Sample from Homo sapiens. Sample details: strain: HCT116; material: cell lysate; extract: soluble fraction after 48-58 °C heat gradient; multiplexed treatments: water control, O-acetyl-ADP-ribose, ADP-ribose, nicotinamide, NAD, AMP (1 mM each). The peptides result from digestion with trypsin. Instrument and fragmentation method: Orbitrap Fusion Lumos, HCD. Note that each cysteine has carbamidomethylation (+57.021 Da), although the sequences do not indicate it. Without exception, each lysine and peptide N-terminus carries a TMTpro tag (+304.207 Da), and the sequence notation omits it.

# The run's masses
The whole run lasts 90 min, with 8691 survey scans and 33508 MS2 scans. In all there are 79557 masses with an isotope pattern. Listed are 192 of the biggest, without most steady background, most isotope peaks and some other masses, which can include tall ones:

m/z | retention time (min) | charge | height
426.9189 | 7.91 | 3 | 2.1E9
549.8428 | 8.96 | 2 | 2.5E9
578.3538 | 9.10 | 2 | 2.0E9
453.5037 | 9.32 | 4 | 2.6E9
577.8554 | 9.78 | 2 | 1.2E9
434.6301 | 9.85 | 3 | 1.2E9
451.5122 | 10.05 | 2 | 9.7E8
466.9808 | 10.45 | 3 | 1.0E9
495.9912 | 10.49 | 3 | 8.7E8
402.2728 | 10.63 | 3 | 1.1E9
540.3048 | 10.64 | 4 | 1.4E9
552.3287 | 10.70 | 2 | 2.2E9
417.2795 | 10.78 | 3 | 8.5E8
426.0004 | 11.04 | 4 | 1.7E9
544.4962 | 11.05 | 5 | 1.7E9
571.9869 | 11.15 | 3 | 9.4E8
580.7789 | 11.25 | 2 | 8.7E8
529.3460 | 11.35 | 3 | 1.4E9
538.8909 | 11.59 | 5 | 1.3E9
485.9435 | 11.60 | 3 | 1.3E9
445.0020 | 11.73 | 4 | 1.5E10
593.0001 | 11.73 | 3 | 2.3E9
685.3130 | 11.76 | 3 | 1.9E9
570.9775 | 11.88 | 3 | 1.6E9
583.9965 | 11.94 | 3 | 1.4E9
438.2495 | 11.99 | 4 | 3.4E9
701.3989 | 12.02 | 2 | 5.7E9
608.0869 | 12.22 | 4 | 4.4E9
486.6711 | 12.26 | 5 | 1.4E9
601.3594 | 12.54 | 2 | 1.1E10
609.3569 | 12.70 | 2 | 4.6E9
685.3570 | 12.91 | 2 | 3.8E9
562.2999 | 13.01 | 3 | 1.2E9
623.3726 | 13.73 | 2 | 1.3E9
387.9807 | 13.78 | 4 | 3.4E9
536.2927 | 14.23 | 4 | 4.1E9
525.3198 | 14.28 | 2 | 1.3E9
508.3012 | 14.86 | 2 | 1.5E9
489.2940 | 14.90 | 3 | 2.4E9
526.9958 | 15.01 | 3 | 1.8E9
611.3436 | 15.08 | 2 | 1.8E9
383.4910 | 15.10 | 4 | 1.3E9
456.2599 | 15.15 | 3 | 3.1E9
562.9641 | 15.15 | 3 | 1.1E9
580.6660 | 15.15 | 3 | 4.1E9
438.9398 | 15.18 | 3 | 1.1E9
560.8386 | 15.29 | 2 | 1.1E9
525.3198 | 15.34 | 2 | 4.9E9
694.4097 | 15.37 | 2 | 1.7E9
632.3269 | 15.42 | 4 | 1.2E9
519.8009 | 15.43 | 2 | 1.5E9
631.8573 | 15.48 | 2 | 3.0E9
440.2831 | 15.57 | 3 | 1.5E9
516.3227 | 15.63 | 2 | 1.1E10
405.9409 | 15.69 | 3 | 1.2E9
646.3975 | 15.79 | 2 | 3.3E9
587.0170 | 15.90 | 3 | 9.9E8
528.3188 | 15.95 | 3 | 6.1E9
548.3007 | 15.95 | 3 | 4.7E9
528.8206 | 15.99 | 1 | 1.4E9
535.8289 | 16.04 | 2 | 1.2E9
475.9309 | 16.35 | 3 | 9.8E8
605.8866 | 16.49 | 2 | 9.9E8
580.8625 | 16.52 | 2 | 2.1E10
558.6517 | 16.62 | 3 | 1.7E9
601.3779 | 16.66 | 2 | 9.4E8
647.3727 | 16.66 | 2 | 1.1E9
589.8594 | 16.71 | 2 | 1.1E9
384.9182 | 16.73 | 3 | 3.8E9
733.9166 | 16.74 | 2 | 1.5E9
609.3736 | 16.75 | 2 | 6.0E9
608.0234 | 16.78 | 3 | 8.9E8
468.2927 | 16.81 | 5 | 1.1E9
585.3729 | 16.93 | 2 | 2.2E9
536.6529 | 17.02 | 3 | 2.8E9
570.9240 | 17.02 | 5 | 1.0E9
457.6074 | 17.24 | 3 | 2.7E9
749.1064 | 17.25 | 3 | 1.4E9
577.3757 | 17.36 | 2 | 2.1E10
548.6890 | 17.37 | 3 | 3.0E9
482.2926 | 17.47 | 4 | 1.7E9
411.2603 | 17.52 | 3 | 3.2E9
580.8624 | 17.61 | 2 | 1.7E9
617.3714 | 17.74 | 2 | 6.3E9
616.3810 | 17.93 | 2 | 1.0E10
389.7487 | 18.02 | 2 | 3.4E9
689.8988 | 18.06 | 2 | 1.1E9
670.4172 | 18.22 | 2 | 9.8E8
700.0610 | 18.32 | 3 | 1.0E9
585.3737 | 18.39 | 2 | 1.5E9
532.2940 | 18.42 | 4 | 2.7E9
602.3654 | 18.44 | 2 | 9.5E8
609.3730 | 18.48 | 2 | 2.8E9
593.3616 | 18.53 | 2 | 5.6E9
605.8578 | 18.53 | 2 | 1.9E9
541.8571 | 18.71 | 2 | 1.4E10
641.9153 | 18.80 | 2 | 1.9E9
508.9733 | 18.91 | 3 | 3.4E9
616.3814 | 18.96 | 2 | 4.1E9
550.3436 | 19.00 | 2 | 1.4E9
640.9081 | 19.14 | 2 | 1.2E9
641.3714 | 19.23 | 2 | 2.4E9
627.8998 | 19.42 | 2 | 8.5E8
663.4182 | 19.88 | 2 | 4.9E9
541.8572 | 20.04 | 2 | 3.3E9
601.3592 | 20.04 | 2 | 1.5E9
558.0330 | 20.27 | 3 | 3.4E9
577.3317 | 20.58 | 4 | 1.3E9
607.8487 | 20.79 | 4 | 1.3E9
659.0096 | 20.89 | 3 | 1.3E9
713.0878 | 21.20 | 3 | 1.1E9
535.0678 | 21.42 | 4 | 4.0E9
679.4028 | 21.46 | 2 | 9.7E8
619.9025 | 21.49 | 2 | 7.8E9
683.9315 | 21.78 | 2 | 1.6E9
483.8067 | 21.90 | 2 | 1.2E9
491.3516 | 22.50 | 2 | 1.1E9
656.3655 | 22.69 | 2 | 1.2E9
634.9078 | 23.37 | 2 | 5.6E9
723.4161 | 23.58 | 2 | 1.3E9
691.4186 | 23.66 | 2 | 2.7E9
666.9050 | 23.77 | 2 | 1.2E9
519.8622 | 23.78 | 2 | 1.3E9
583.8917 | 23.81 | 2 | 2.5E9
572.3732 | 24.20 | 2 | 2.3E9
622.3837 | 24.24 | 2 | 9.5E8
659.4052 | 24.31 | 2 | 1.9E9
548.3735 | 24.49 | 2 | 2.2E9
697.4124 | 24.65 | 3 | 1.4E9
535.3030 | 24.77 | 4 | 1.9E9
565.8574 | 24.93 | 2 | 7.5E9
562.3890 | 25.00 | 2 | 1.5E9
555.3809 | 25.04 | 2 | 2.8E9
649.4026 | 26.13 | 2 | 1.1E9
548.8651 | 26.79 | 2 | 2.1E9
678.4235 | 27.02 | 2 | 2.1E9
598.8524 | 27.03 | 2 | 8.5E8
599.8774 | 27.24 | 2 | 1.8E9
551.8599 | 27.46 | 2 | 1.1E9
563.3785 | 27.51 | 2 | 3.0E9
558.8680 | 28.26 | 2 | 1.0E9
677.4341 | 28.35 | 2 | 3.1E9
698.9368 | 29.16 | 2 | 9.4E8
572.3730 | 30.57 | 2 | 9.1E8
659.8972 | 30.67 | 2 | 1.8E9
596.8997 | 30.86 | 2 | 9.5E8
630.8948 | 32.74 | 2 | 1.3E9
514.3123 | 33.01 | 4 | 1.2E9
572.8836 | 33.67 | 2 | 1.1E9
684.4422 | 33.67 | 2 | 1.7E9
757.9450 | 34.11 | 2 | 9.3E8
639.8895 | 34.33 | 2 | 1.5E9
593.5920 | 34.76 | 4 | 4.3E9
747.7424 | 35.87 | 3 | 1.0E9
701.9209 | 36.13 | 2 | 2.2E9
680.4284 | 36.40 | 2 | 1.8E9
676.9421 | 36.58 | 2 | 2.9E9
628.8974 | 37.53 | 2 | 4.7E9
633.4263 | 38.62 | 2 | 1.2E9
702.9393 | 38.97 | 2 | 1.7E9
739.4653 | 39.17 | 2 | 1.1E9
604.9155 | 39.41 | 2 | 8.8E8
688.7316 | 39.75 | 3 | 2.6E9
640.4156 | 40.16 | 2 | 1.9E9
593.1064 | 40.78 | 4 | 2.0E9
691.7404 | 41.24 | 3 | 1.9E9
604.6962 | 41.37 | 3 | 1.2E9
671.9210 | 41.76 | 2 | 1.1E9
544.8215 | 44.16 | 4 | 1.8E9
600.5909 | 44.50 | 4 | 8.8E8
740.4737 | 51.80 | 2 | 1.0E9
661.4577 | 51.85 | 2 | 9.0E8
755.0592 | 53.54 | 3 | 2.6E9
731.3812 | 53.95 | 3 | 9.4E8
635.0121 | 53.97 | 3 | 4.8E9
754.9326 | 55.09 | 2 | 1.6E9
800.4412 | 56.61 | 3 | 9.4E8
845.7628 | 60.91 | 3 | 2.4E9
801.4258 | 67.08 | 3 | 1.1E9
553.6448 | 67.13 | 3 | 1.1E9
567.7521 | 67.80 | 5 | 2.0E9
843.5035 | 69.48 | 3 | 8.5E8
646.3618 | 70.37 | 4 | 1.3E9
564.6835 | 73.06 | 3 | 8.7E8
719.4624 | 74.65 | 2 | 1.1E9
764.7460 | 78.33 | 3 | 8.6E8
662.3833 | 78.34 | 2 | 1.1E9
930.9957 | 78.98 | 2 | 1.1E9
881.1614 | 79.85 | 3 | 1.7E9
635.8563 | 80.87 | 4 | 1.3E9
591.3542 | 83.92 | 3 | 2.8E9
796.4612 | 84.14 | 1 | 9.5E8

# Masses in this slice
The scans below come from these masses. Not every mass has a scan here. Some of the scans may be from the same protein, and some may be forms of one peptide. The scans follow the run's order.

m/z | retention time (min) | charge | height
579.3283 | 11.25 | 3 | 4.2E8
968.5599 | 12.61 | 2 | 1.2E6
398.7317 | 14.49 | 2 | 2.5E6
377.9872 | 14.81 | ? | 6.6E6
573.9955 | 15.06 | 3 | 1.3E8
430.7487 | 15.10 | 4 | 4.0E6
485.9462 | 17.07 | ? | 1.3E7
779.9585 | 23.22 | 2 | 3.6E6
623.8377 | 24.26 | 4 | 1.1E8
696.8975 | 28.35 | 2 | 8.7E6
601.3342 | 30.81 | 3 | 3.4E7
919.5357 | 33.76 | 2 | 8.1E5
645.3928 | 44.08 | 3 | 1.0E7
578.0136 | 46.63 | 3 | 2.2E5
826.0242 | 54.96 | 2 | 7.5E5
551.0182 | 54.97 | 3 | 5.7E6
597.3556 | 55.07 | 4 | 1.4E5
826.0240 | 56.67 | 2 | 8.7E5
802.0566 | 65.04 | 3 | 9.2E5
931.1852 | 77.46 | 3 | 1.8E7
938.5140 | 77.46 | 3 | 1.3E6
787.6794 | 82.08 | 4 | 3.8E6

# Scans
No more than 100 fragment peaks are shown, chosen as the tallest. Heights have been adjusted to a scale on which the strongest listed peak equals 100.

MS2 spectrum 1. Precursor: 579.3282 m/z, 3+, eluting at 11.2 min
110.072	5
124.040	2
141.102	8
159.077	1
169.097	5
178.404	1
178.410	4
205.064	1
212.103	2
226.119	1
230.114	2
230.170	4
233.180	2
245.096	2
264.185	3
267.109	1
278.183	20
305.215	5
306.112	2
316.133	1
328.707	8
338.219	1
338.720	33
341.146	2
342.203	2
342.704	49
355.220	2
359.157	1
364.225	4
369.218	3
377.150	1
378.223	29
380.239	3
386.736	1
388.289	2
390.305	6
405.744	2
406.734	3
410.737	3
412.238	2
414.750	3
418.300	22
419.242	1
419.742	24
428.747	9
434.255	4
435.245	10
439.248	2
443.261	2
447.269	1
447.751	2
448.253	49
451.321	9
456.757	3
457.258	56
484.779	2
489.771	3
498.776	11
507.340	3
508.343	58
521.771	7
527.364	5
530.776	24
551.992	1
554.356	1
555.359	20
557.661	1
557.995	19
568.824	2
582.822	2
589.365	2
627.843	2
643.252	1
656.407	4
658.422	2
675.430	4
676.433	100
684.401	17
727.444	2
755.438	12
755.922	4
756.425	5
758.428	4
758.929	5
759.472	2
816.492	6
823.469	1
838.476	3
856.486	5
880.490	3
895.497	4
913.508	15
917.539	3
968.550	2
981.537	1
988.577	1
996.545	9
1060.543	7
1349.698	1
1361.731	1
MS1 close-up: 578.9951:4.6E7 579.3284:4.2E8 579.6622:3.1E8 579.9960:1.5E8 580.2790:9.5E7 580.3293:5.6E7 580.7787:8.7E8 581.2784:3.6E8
Best match: IHEATGM[+15.9949]PAGK (99%)
Peak identities: 676.43 [y4] | 508.34 [y2] | 457.26 [b6(2+)] | 342.70 [b3(2+)] | 448.25 [b6-H2O(2+)] | 338.72 [y4(2+)] | 378.22 [b4(2+)] | 530.78 [b7(2+)] | 419.74 [b5-H2O(2+)] | 418.30 [b1] | 278.18 [b2(2+)] | 555.36 [b2] | 558.00 [prec-CH4SO(3+)] | 684.40 [b3] | 913.51 [b6] | 755.44 [b4] | 428.75 [b5(2+)] | 996.55 [b7-CH4SO] | 451.32 [y1] | 141.10 [int. PA-CO] | 1060.54 [b7] | 521.77 [b7-H2O(2+)] | 390.31 [a1] | 816.49 [y6-CH4SO] | 169.10 [int. PA] | 110.07 [imm. H] | 527.36 [a2] | 305.22 [whole tag] | 856.49 [b5] | 895.50 [b6-H2O] | 656.41 [a3] | 380.24 [y5-CH4SO(2+)] | 838.48 [b5-H2O] | 917.54 [y7-CH4SO] | 880.49 [y6] | 369.22 [b4-H2O(2+)] | 212.10 [int. ATG-H2O] | 230.11 [int. ATG] | 759.47 [y5-CH4SO] | 658.42 [y4-H2O] | 727.44 [a4] | 306.11 [int. TGM[+15.9949]] | 412.24 [y5(2+)] | 245.10 [int. M[+15.9949]P] | 981.54 [y7] | 267.11 [int. HE] | 205.06 [int. GM[+15.9949]] | 377.15 [int. ATGM[+15.9949]] | 359.16 [int. EATG] | 988.58 [y8-CH4SO] | 823.47 [y5] | 159.08 [int. TG] | 316.13 [int. M[+15.9949]PA] | 226.12 [int. PAG]

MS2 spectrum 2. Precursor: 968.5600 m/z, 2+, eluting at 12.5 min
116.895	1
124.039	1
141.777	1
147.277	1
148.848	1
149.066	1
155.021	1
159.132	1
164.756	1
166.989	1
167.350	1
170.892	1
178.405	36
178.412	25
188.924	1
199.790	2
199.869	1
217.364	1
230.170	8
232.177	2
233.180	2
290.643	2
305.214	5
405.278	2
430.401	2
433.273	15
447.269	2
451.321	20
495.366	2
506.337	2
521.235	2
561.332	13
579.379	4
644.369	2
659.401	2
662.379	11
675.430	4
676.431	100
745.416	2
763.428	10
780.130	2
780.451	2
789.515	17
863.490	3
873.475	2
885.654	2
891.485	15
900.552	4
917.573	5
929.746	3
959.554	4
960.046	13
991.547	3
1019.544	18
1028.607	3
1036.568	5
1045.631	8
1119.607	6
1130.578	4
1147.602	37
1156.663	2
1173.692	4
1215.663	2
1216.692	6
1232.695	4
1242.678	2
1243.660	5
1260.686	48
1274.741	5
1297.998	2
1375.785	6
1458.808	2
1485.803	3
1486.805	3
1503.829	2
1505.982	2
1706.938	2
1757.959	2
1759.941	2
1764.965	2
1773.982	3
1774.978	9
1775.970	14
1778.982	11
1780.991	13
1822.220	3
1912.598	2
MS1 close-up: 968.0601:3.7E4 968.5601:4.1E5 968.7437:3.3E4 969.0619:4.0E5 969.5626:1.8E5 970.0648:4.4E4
Best match: QQTTQQQLPQK (99%)
Peak identities: 676.43 [y3] | 1260.69 [b8] | 1147.60 [b7] | 451.32 [y1] | 1019.54 [b6] | 789.52 [y4] | 891.49 [b5] | 433.27 [b1] | 960.05 [prec-NH3(2+)] | 561.33 [b2] | 662.38 [b3] | 763.43 [b4] | 1045.63 [y6] | 1119.61 [a7] | 1375.79 [y9] | 1243.66 [b8-NH3] | 1274.74 [y8] | 917.57 [y5] | 305.21 [whole tag] | 1173.69 [y7] | 959.55 [prec-H2O(2+)] | 1130.58 [b7-NH3] | 1232.70 [a8] | 579.38 [y2] | 900.55 [y5-NH3] | 991.55 [a6] | 1028.61 [y6-NH3] | 863.49 [a5] | 1486.81 [b10+i] | 1485.80 [b10] | 405.28 [a1] | 1242.68 [b8-H2O] | 1156.66 [y7-NH3] | 873.48 [b5-H2O] | 644.37 [b3-H2O] | 745.42 [b4-H2O] | 659.40 [y3-NH3]

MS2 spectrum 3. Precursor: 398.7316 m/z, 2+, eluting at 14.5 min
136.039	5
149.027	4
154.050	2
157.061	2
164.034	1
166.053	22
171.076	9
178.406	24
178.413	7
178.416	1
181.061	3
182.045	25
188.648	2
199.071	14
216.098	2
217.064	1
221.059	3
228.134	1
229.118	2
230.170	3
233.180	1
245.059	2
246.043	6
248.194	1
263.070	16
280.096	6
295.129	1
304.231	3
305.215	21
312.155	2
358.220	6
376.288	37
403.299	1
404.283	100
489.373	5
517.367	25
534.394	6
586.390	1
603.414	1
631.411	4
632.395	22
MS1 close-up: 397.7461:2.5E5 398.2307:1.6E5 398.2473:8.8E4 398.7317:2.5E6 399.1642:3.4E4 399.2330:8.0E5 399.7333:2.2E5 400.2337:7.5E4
Best match: no reliable match

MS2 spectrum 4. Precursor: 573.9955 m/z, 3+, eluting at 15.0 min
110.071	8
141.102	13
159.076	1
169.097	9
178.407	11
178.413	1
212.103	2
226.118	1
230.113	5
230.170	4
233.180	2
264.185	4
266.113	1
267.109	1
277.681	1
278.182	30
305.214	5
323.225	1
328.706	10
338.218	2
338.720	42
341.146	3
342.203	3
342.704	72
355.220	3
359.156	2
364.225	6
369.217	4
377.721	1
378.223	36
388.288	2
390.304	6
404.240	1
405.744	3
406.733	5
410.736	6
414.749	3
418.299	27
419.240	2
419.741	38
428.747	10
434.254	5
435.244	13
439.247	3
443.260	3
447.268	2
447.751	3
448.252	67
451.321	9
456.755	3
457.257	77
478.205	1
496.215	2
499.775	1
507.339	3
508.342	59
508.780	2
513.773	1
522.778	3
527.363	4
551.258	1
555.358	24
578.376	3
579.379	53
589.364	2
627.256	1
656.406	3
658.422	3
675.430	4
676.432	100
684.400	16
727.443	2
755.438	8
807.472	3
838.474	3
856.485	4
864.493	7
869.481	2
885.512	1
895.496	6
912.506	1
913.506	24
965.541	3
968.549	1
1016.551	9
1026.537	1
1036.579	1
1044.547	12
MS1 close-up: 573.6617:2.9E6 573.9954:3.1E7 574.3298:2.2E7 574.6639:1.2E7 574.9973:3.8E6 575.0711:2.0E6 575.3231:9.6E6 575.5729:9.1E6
Relative to scan 1, the neutral mass is about 16.00 Da lighter. Recurring here: that scan's b5, b5(2+), b6, b6(2+), y1, y2, y4 and y4(2+). Shifted by that mass, divided by the ion's charge: scan 1's b7 to 1044.55, b7(2+) to 522.78, y5 to 807.47, y5(2+) to 404.24, y6 to 864.49.
Best match: IHEATGMPAGK (99%)
Peak identities: 676.43 [y4] | 457.26 [b6(2+)] | 342.70 [b3(2+)] | 448.25 [b6-H2O(2+)] | 508.34 [y2] | 579.38 [y3] | 338.72 [y4(2+)] | 419.74 [b5-H2O(2+)] | 378.22 [b4(2+)] | 278.18 [b2(2+)] | 418.30 [b1] | 555.36 [b2] | 913.51 [b6] | 684.40 [b3] | 141.10 [int. PA-CO] | 1044.55 [b7] | 428.75 [b5(2+)] | 1016.55 [a7] | 451.32 [y1] | 169.10 [int. PA] | 755.44 [b4] | 110.07 [imm. H] | 864.49 [y6] | 895.50 [b6-H2O] | 390.30 [a1] | 305.21 [whole tag] | 230.11 [int. ATG] | 527.36 [a2] | 856.49 [b5] | 369.22 [b4-H2O(2+)] | 522.78 [b7(2+)] | 807.47 [y5] | 656.41 [a3] | 965.54 [y7] | 838.47 [b5-H2O] | 658.42 [y4-H2O] | 359.16 [int. EATG] | 212.10 [int. ATG-H2O] | 727.44 [a4] | 226.12 [int. PAG] | 159.08 [int. TG] | 885.51 [a6] | 267.11 [int. HE] | 1026.54 [b7-H2O] | 513.77 [b7-H2O(2+)] | 404.24 [y5(2+)] | 1036.58 [y8]

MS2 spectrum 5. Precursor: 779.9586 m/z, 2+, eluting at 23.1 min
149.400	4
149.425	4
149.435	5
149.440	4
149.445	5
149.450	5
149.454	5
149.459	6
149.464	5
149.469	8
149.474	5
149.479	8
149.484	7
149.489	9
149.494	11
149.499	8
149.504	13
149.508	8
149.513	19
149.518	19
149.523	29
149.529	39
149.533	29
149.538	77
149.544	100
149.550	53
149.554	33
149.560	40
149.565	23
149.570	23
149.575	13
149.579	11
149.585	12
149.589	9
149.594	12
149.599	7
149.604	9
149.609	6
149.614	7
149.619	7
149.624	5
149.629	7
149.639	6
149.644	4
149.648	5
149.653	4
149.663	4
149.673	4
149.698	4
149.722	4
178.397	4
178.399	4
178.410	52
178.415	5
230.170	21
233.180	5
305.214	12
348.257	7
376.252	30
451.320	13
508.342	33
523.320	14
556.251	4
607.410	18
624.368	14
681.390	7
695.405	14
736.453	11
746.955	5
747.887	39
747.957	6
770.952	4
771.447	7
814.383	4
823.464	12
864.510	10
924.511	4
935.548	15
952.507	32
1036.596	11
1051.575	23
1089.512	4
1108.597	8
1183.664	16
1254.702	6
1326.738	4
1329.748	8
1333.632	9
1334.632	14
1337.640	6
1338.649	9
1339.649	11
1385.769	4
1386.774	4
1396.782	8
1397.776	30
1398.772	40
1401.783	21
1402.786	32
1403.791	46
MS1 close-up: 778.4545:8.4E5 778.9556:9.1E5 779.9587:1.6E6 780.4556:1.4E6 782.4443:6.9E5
Best match: AFTAQEVGK (99%)
Peak identities: 508.34 [y2] | 952.51 [b6] | 376.25 [b1] | 1051.58 [b7] | 607.41 [y3] | 1183.66 [y8] | 935.55 [y6] | 523.32 [b2] | 695.41 [b4] | 624.37 [b3] | 451.32 [y1] | 305.21 [whole tag] | 823.46 [b5] | 736.45 [y4] | 1036.60 [y7] | 864.51 [y5] | 1108.60 [b8] | 348.26 [a1] | 771.45 [prec-NH3(2+)] | 770.95 [prec-H2O(2+)] | 924.51 [a6]

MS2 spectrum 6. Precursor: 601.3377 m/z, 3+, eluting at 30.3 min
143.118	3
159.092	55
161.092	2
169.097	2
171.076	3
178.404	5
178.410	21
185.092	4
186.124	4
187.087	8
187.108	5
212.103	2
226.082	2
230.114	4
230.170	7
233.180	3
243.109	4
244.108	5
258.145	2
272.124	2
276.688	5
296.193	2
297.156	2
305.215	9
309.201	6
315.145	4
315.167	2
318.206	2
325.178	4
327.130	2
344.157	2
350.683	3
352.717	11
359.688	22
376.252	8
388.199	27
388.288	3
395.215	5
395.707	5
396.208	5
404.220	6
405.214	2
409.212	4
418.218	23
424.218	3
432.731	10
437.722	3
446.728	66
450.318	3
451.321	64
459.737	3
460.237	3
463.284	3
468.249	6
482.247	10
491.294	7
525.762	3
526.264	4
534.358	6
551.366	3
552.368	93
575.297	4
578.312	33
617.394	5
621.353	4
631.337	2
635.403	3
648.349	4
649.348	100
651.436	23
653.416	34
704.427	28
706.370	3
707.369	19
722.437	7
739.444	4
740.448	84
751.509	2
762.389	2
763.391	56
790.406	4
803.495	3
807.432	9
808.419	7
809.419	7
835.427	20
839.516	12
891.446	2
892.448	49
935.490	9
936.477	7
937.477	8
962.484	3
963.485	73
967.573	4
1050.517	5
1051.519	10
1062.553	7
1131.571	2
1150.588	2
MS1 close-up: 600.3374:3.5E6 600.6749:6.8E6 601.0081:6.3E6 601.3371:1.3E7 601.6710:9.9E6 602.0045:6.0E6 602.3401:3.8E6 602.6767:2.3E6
Best match: ASDAWGAVSTTK (99%)
Peak identities: 649.35 [b4] | 552.37 [y2] | 740.45 [y4] | 963.49 [b7] | 451.32 [y1] | 159.09 [imm. W] | 892.45 [b6] | 653.42 [y3] | 578.31 [b3] | 835.43 [b5] | 839.52 [y5] | 305.22 [whole tag] | 935.49 [a7] | 807.43 [a5] | 376.25 [b1] | 722.44 [y4-H2O] | 1062.55 [b8] | 534.36 [y2-H2O] | 244.11 [int. WG] | 276.69 [y2(2+)] | 187.11 [int. VS] | 967.57 [y7] | 315.15 [int. AWG] | 621.35 [a4] | 463.28 [b2] | 635.40 [y3-H2O] | 631.34 [b4-H2O] | 169.10 [int. VS-H2O] | 258.15 [int. AVS] | 318.21 [y3-H2O(2+)] | 1131.57 [b9-H2O] | 315.17 [int. GAVS]

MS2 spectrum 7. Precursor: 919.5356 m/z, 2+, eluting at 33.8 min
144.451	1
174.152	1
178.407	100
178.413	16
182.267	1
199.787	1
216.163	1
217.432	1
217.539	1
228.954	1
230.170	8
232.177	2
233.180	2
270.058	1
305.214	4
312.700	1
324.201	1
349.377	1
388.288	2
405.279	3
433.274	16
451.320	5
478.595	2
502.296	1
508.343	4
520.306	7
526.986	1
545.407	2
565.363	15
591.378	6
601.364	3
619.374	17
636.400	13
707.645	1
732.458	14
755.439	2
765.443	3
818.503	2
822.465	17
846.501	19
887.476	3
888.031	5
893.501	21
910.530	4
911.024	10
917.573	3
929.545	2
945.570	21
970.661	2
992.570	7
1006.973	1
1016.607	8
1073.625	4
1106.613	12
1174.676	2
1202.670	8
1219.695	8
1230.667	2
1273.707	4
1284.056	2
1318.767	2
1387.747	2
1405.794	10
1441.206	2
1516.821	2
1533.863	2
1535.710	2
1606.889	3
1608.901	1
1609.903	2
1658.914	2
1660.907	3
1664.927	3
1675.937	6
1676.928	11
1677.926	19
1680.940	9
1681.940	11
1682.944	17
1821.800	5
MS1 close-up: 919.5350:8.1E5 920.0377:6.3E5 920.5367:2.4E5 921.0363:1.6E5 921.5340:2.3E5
Best match: QSVLNVAGEAGGK (99%)
Peak identities: 893.50 [y7] | 945.57 [b6] | 846.50 [b5] | 822.47 [y6] | 619.37 [b3] | 433.27 [b1] | 565.36 [y3] | 732.46 [b4] | 636.40 [y4] | 1106.61 [y9] | 1405.79 [y12] | 911.02 [prec-NH3(2+)] | 1219.70 [y10] | 1016.61 [b7] | 1202.67 [b9] | 520.31 [b2] | 992.57 [y8] | 591.38 [a3] | 451.32 [y1] | 910.53 [prec-H2O(2+)] | 305.21 [whole tag] | 1073.63 [b8] | 508.34 [y2] | 1273.71 [b10] | 765.44 [y5] | 601.36 [b3-H2O] | 917.57 [a6] | 405.28 [a1] | 1318.77 [y11] | 1174.68 [a9] | 1387.75 [b12] | 818.50 [a5] | 502.30 [b2-H2O]

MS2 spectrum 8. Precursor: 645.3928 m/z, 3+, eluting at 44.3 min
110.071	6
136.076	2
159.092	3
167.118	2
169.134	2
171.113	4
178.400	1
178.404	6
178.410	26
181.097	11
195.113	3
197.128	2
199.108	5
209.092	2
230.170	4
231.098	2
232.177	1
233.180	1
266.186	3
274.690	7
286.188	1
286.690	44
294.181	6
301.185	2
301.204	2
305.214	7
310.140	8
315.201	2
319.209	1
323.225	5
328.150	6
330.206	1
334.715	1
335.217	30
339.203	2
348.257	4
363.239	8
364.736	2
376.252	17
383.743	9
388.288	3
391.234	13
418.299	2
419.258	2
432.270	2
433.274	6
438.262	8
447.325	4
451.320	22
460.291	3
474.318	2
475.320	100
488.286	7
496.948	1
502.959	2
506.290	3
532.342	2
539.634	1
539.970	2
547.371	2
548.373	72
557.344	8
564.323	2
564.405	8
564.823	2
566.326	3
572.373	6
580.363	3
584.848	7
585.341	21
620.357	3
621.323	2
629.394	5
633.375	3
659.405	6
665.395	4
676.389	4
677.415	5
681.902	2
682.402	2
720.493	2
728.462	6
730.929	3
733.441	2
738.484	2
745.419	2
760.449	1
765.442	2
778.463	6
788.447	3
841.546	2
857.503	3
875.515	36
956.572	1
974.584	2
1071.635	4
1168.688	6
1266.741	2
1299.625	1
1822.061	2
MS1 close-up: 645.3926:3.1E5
Best match: AVPPPPPVPTEPK (99%)
Peak identities: 475.32 [b2] | 548.37 [y2] | 875.52 [y5] | 451.32 [y1] | 585.34 [int. PPPPPV] | 376.25 [b1] | 391.23 [int. VPPP] | 181.10 [int. PT-H2O] | 310.14 [int. PTE-H2O] | 438.26 [y5(2+)] | 305.21 [whole tag] | 488.29 [int. PPPPV] | 584.85 [y8(2+)] | 274.69 [y2(2+)] | 1168.69 [y8] | 572.37 [b3] | 328.15 [int. PTE] | 659.41 [y3-H2O] | 778.46 [y4] | 294.18 [int. VPP] | 677.42 [y3] | 199.11 [int. PT] | 171.11 [int. PT-CO] | 447.33 [a2] | 1071.64 [y7] | 348.26 [a1] | 633.38 [y9(2+)] | 857.50 [y5-H2O] | 195.11 [int. PP] | 169.13 [int. VP-CO] | 974.58 [y6] | 682.40 [y10(2+)+i] | 681.90 [y10(2+)] | 167.12 [int. PP-CO] | 197.13 [int. VP] | 621.32 [int. PPVPTE] | 231.10 [int. TE] | 330.21 [y3-H2O(2+)] | 956.57 [y6-H2O] | 760.45 [y4-H2O]

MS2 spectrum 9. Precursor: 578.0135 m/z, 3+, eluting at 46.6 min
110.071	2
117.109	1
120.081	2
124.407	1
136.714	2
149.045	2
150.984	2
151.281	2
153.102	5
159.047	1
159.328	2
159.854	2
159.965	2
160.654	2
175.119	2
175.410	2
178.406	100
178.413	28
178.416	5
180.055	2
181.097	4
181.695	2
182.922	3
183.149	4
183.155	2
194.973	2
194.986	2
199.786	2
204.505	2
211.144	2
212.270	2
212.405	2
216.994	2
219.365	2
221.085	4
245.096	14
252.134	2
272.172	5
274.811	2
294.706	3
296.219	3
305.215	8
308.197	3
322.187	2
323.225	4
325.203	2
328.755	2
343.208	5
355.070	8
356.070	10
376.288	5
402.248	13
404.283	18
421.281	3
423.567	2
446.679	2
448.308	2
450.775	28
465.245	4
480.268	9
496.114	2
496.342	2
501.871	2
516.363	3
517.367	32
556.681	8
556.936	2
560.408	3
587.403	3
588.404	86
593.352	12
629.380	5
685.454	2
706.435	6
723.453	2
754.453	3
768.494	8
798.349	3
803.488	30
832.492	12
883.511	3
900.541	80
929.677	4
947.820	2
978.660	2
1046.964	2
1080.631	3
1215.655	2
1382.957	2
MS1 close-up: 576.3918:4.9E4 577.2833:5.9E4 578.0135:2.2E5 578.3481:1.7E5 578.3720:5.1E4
Best match: VIAPM[+15.9949]PPIIHAPR (99%)
Peak identities: 588.40 [b3] | 900.54 [y8] | 517.37 [b2] | 803.49 [y7] | 450.78 [y8(2+)] | 404.28 [b1] | 245.10 [int. PM[+15.9949]] | 402.25 [y7(2+)] | 593.35 [y5] | 832.49 [b5] | 480.27 [y4] | 305.22 [whole tag] | 556.68 [prec-CH4SO(3+)] | 768.49 [b5-CH4SO] | 706.44 [y6] | 376.29 [a1] | 343.21 [y3] | 629.38 [int. PPIIHA] | 272.17 [y2] | 183.15 [int. PI-CO] | 560.41 [a3] | 308.20 [int. PPI] | 1080.63 [y10-CH4SO] | 883.51 [y8-NH3] | 421.28 [int. PPII] | 685.45 [b4] | 322.19 [int. IHA] | 211.14 [int. PI] | 175.12 [y1] | 110.07 [imm. H]

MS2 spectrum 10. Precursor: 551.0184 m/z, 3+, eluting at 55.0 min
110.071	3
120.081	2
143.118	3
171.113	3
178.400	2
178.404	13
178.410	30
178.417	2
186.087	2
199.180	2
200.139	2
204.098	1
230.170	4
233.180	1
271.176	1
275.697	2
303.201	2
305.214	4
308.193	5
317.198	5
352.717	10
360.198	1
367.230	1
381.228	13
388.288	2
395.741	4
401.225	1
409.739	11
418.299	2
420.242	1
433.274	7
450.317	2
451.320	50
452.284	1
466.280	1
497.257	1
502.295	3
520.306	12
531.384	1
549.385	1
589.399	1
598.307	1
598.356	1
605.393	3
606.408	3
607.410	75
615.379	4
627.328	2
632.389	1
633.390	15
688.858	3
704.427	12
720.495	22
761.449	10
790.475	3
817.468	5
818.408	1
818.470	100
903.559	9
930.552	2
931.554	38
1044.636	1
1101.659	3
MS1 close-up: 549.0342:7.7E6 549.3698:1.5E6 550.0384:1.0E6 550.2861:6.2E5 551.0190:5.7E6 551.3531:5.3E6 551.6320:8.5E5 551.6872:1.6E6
Best match: QSLAGGIIGVK (99%)
Peak identities: 818.47 [b6] | 607.41 [y3] | 451.32 [y1] | 931.55 [b7] | 720.50 [y4] | 633.39 [b3] | 704.43 [b4] | 520.31 [b2] | 761.45 [b5] | 903.56 [a7] | 433.27 [b1] | 305.21 [whole tag] | 615.38 [b3-H2O] | 502.30 [b2-H2O] | 143.12 [int. GI-CO] | 790.48 [a6] | 605.39 [a3] | 171.11 [int. GI] | 1101.66 [b9] | 186.09 [int. AGG] | 275.70 [y2(2+)] | 1044.64 [b8] | 589.40 [y3-H2O]

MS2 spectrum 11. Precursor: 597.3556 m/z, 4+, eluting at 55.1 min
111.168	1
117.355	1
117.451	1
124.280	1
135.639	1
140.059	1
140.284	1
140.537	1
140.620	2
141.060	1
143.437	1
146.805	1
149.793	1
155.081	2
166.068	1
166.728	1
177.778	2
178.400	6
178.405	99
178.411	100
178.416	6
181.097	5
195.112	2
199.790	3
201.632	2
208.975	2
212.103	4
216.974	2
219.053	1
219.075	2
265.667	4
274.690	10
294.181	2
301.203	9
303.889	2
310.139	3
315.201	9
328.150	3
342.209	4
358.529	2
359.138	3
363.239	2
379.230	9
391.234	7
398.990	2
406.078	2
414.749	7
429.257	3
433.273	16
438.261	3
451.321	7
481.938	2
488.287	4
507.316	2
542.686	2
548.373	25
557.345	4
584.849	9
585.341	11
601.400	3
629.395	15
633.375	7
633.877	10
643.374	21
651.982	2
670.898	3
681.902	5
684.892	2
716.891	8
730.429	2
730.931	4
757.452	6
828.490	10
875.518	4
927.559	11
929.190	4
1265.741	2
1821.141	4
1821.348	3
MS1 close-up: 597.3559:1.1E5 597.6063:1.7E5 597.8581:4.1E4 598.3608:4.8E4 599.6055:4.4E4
Relative to scan 8, this peptide measures about 452.24 Da heavier. Shared peaks include that scan's y1, y2, y2(2+), y5, y5(2+), y8(2+), y9(2+) and y10(2+). Shifted by that mass: scan 8's b1 to 828.49 (b6 here), b2 to 927.56 (b7 here).
Best match: AGPVQAVPPPPPVPTEPK (99%)
Peak identities: 548.37 [y2] | 433.27 [b2] | 629.40 [b4] | 585.34 [int. PPPPPV] | 927.56 [b7] | 828.49 [b6] | 633.88 [y9(2+)+i] | 274.69 [y2(2+)] | 584.85 [y8(2+)] | 633.38 [y9(2+)] | 391.23 [int. VPPP] | 451.32 [y1] | 757.45 [b5] | 681.90 [y10(2+)] | 488.29 [int. PPPPV] | 730.93 [y11(2+)+i] | 875.52 [y5] | 328.15 [int. PTE] | 310.14 [int. PTE-H2O] | 429.26 [y5-H2O(2+)] | 601.40 [a4] | 438.26 [y5(2+)] | 1265.74 [y9] | 730.43 [y11(2+)] | 294.18 [int. VPP]

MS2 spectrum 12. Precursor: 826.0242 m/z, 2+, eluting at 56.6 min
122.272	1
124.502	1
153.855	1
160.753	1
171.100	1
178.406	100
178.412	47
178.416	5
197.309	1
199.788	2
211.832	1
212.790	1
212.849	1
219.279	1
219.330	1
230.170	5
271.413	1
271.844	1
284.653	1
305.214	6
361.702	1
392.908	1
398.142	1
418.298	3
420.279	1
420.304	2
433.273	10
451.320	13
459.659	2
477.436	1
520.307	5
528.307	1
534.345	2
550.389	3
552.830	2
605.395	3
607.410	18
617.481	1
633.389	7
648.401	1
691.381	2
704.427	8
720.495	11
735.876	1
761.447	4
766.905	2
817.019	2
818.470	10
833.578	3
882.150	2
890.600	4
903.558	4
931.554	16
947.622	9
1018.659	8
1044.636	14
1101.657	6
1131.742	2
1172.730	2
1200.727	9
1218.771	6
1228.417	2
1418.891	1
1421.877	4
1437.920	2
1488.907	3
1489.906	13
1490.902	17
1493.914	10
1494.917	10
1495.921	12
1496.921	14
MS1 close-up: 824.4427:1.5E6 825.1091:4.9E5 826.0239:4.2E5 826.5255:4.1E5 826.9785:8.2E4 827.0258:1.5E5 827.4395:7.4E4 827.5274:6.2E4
The same neutral mass as scan 10, at another charge, but 2 min later. Shared peaks include scan 10's b5, b6, b7, b8, b9, y1, y3 and y4.
Best match: QSLAGGIIGVK (99%)
Peak identities: 607.41 [y3] | 931.55 [b7] | 1044.64 [b8] | 451.32 [y1] | 720.50 [y4] | 433.27 [b1] | 818.47 [b6] | 1200.73 [b10] | 947.62 [y7] | 1018.66 [y8] | 704.43 [b4] | 633.39 [b3] | 1218.77 [y10] | 1101.66 [b9] | 305.21 [whole tag] | 520.31 [b2] | 903.56 [a7] | 890.60 [y6] | 761.45 [b5] | 550.39 [y2] | 605.40 [a3] | 833.58 [y5] | 1131.74 [y9] | 817.02 [prec-H2O(2+)] | 1172.73 [a10]

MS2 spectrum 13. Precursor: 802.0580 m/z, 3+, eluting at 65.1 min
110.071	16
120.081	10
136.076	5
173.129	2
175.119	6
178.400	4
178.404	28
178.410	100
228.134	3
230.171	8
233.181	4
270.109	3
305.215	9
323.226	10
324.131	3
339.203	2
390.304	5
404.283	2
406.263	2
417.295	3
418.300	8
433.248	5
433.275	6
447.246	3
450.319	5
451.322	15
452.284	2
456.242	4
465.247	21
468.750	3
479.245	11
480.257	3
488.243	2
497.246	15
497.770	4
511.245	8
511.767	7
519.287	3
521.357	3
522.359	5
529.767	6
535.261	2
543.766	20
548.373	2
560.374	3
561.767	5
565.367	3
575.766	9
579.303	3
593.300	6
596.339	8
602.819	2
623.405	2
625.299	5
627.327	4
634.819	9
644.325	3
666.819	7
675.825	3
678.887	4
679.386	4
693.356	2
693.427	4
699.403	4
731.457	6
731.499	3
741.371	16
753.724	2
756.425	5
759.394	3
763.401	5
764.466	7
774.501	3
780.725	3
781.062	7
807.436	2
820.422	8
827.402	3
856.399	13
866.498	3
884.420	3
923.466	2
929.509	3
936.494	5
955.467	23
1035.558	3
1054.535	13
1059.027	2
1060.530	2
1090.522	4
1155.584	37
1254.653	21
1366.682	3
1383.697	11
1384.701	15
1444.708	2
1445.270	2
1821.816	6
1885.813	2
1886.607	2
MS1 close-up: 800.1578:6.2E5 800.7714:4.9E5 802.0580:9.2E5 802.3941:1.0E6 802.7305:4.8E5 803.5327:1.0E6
Best match: LM[+15.9949]M[+15.9949]DGHEVTVVDNFFTGR (99%)
Peak identities: 1155.58 [y10] | 955.47 [y8] | 1254.65 [y11] | 741.37 [y6] | 110.07 [imm. H] | 1384.70 [y12+i] | 856.40 [y7] | 1054.54 [y9] | 1383.70 [y12] | 120.08 [imm. F] | 575.77 [b7(2+)] | 305.22 [whole tag] | 418.30 [b1] | 511.25 [b6(2+)] | 820.42 [b5-CH4SO] | 666.82 [b9-H2O(2+)] | 781.06 [prec-CH4SO(3+)+i] | 175.12 [y1] | 1821.82 [y16-H2O] | 625.30 [b8(2+)] | 390.30 [a1] | 763.40 [b4-CH4SO] | 627.33 [y5] | 827.40 [b4] | 324.13 [int. GHE] | 884.42 [b5] | 780.73 [prec-CH4SO(3+)] | 480.26 [y4] | 675.83 [b9(2+)]

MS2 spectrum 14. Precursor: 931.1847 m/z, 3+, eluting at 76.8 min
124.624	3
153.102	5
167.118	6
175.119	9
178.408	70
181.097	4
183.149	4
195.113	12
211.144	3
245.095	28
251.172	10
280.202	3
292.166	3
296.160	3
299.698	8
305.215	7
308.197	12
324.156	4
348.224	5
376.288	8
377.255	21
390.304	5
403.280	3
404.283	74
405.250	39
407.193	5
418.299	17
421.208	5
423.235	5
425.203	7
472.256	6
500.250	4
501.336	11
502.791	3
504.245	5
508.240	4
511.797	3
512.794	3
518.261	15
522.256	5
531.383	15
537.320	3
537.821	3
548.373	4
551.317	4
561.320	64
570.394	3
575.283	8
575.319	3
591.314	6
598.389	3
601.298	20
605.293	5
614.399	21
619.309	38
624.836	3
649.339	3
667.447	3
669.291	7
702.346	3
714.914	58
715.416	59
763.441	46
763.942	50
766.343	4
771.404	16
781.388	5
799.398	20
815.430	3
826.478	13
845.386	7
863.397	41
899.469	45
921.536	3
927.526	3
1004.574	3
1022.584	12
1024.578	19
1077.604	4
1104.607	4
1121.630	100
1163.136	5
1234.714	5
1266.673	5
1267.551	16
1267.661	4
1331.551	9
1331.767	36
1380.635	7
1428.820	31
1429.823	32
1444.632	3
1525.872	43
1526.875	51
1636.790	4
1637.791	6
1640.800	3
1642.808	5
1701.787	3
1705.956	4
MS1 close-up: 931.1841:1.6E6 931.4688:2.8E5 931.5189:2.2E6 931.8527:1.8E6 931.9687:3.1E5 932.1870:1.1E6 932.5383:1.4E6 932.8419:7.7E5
Best match: VPPPPETPM[+15.9949]PPPLPPTPDQVIVR (99%)
Peak identities: 1121.63 [y10] | 404.28 [b1] | 561.32 [y10(2+)] | 715.42 [y13(2+)+i] | 714.91 [y13(2+)] | 1526.88 [y14+i] | 763.94 [y14(2+)+i] | 763.44 [y14(2+)] | 1525.87 [y14] | 405.25 [int. PPPL] | 619.31 [int. PPPPET] | 1331.77 [y12] | 1429.82 [y13+i] | 1428.82 [y13] | 614.40 [y5] | 1024.58 [y9] | 518.26 [int. PPPPE] | 826.48 [y7] | 1022.58 [b7] | 308.20 [int. PPL] | 501.34 [b2] | 175.12 [y1] | 376.29 [a1] | 669.29 [int. PPETPM[+15.9949]] | 305.22 [whole tag] | 425.20 [int. PPET] | 421.21 [int. PPPE] | 1234.71 [y11] | 522.26 [int. PPPET] | 1266.67 [b9] | 1104.61 [y10-NH3] | 324.16 [int. PPE] | 508.24 [int. PPTPD] | 1705.96 [y16-CH4SO] | 296.16 [int. PPT] | 1004.57 [b7-H2O] | 570.39 [a3] | 921.54 [b6] | 598.39 [b3] | 292.17 [int. PPP] | 927.53 [y8] | 649.34 [int. PM[+15.9949]PPPL] | 512.79 [y9(2+)]

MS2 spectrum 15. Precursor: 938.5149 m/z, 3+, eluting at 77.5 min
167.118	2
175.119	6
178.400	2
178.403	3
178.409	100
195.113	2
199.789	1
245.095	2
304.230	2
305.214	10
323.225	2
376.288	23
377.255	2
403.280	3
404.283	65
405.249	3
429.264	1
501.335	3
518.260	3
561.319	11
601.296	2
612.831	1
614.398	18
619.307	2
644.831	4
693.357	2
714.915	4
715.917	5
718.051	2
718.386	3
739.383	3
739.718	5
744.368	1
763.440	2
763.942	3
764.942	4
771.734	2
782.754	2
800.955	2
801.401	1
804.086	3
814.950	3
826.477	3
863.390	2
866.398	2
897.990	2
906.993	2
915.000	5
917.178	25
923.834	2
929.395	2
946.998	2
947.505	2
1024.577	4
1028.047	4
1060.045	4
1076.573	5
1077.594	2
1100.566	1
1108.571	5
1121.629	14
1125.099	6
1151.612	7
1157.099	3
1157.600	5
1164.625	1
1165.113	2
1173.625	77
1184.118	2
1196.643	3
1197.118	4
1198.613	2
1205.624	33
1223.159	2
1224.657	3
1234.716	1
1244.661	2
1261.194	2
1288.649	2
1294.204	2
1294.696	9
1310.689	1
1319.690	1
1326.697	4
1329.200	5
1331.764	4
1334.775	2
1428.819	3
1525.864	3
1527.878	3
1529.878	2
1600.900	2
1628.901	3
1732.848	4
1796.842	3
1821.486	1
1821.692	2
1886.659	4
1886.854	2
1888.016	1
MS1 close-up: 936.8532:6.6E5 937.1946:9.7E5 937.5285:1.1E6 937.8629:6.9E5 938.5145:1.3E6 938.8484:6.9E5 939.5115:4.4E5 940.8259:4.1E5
Compared with scan 14, the neutral mass is about 21.99 Da heavier. The peaks in common include that scan's y10, y10(2+), y11, y12, y13, y13(2+), y14 and y14(2+). Shifted by that mass: scan 14's b9 to 1288.65.
Best match: VPPPPETPM[+15.9949]PPPLPPTPDQVIVR plus a sodium ion in place of a proton (+21.982 Da), site not determined (80%)
Peak identities: 1173.63 [y22-CH4SO(2+)] | 404.28 [b1] | 1205.62 [y22(2+)] | 917.18 [prec-CH4SO(3+)] | 376.29 [a1] | 614.40 [y5] | 1121.63 [y10] | 561.32 [y10(2+)] | 305.21 [whole tag] | 175.12 [y1] | 1125.10 [y21-CH4SO(2+)] | 1157.60 [y21(2+)+i] | 739.72 [y20(3+)+i] | 1108.57 [y20(2+)] | 1076.57 [y20-CH4SO(2+)] | 1331.76 [y12] | 1197.12 [y22-NH3(2+)] | 1028.05 [y19-CH4SO(2+)] | 714.92 [y13(2+)] | 1024.58 [y9] | 1060.05 [y19(2+)] | 1428.82 [y13] | 1525.86 [y14] | 826.48 [y7] | 1157.10 [y21(2+)] | 405.25 [int. PPPL] | 1628.90 [b13-CH4SO] | 804.09 [y22(3+)] | 501.34 [b2] | 739.38 [y20(3+)] | 763.94 [y14(2+)+i] | 1224.66 [b9-CH4SO] | 771.73 [y21(3+)] | 763.44 [y14(2+)] | 1288.65 [b9] | 1234.72 [y11]

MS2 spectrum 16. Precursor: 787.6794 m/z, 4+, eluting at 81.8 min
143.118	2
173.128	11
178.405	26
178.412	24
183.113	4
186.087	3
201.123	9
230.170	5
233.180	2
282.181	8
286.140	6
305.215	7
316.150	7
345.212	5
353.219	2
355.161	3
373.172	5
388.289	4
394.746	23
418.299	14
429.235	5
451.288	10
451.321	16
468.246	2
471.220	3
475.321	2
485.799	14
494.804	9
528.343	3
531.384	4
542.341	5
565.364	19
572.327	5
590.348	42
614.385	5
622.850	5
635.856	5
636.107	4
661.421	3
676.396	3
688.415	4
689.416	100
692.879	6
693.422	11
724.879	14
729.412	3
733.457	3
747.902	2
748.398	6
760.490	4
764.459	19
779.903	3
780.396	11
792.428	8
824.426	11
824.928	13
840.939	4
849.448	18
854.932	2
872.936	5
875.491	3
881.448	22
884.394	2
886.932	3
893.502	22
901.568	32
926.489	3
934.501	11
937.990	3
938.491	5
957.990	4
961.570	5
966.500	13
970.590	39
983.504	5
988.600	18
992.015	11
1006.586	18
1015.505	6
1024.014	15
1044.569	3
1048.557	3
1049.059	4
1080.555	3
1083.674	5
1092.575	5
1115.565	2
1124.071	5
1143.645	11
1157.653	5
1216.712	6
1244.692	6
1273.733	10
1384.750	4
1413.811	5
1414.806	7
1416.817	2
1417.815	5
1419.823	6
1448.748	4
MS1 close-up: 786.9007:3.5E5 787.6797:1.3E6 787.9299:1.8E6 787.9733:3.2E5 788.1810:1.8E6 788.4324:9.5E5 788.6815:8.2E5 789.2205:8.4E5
Best match: IGDVVLSIDGINAQGM[+15.9949]THLEAQNK (99%)
Peak identities: 689.42 [b4] | 590.35 [b3] | 970.59 [b7-H2O] | 901.57 [b6] | 881.45 [y13(2+)] | 893.50 [y5] | 565.36 [y2] | 764.46 [y4] | 988.60 [b7] | 849.45 [y13-CH4SO(2+)] | 1006.59 [y6] | 451.32 [y1] | 1024.01 [y16(2+)] | 724.88 [y10(2+)] | 418.30 [b1] | 824.93 [y12(2+)+i] | 966.50 [y15(2+)] | 780.40 [y11-NH3(2+)] | 824.43 [y12(2+)] | 934.50 [y15-CH4SO(2+)] | 992.02 [y16-CH4SO(2+)] | 173.13 [int. LS-CO] | 693.42 [y3] | 1143.65 [y7] | 1273.73 [b10] | 201.12 [int. LS] | 792.43 [y12-CH4SO(2+)] | 305.22 [whole tag] | 316.15 [int. SID] | 1015.51 [y16-NH3(2+)] | 1216.71 [b9] | 1244.69 [y8] | 286.14 [int. IDG] | 692.88 [y10-CH4SO(2+)] | 872.94 [y13-NH3(2+)] | 572.33 [y7(2+)] | 429.24 [int. LSID] | 622.85 [y8(2+)] | 373.17 [int. SIDG] | 938.49 [y14(2+)+i] | 1083.67 [b8-H2O] | 1124.07 [y18(2+)] | 957.99 [y15-NH3(2+)] | 183.11 [int. LS-H2O] | 1384.75 [y10-CH4SO] | 1049.06 [y17-CH4SO(2+)+i] | 1448.75 [y10] | 937.99 [y14(2+)] | 676.40 [y3-NH3] | 779.90 [y11-H2O(2+)] | 186.09 [int. NA] | 661.42 [a4] | 1080.56 [y17(2+)] | 1048.56 [y17-CH4SO(2+)] | 875.49 [y5-H2O] | 475.32 [b2] | 1115.57 [y18-NH3(2+)]

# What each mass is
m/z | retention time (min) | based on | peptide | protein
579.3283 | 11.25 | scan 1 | IHEATGM[+15.9949]PAGK | SF3A1
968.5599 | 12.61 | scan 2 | QQTTQQQLPQK | SF3A1
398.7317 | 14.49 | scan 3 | no label | -
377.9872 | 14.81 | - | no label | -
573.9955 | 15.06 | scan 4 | IHEATGMPAGK | SF3A1
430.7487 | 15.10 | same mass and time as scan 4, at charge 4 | IHEATGMPAGK | SF3A1
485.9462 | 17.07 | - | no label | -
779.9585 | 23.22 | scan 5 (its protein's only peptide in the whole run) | AFTAQEVGK | THUMPD2 (rests on one peptide)
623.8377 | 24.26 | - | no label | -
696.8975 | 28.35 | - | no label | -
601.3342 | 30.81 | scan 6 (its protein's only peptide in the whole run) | ASDAWGAVSTTK | EPN2 (rests on one peptide)
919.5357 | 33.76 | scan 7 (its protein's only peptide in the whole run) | QSVLNVAGEAGGK | SLC6A17 (rests on one peptide)
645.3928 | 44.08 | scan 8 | AVPPPPPVPTEPK | SF3A1
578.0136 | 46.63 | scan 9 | VIAPM[+15.9949]PPIIHAPR | SF3A1
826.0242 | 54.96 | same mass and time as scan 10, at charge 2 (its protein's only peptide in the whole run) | QSLAGGIIGVK | HNRNPK (rests on one peptide)
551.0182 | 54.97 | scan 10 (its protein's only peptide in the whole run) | QSLAGGIIGVK | HNRNPK (rests on one peptide)
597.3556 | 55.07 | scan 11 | AGPVQAVPPPPPVPTEPK | SF3A1
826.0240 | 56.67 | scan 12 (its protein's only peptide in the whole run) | QSLAGGIIGVK | HNRNPK (rests on one peptide)
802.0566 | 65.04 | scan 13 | LM[+15.9949]M[+15.9949]DGHEVTVVDNFFTGR | UXS1
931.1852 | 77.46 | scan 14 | VPPPPETPM[+15.9949]PPPLPPTPDQVIVR | SF3A1
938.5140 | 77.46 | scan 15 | VPPPPETPM[+15.9949]PPPLPPTPDQVIVR with a sodium ion in place of a proton (+21.982 Da) (unlocalised) (uncertain) | SF3A1, if the peptide is right
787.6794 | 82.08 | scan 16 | IGDVVLSIDGINAQGM[+15.9949]THLEAQNK | PDLIM5

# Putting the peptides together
- Scans 1, 2, 4, 8, 9, 11 and 14: 6 peptides of Splicing factor 3A subunit 1 (SF3A1, Q15459). These scans cover residues 3-20, 121-131, 368-390, 613-625 and 744-754 of its 793 residues. Scan 15 may belong here too.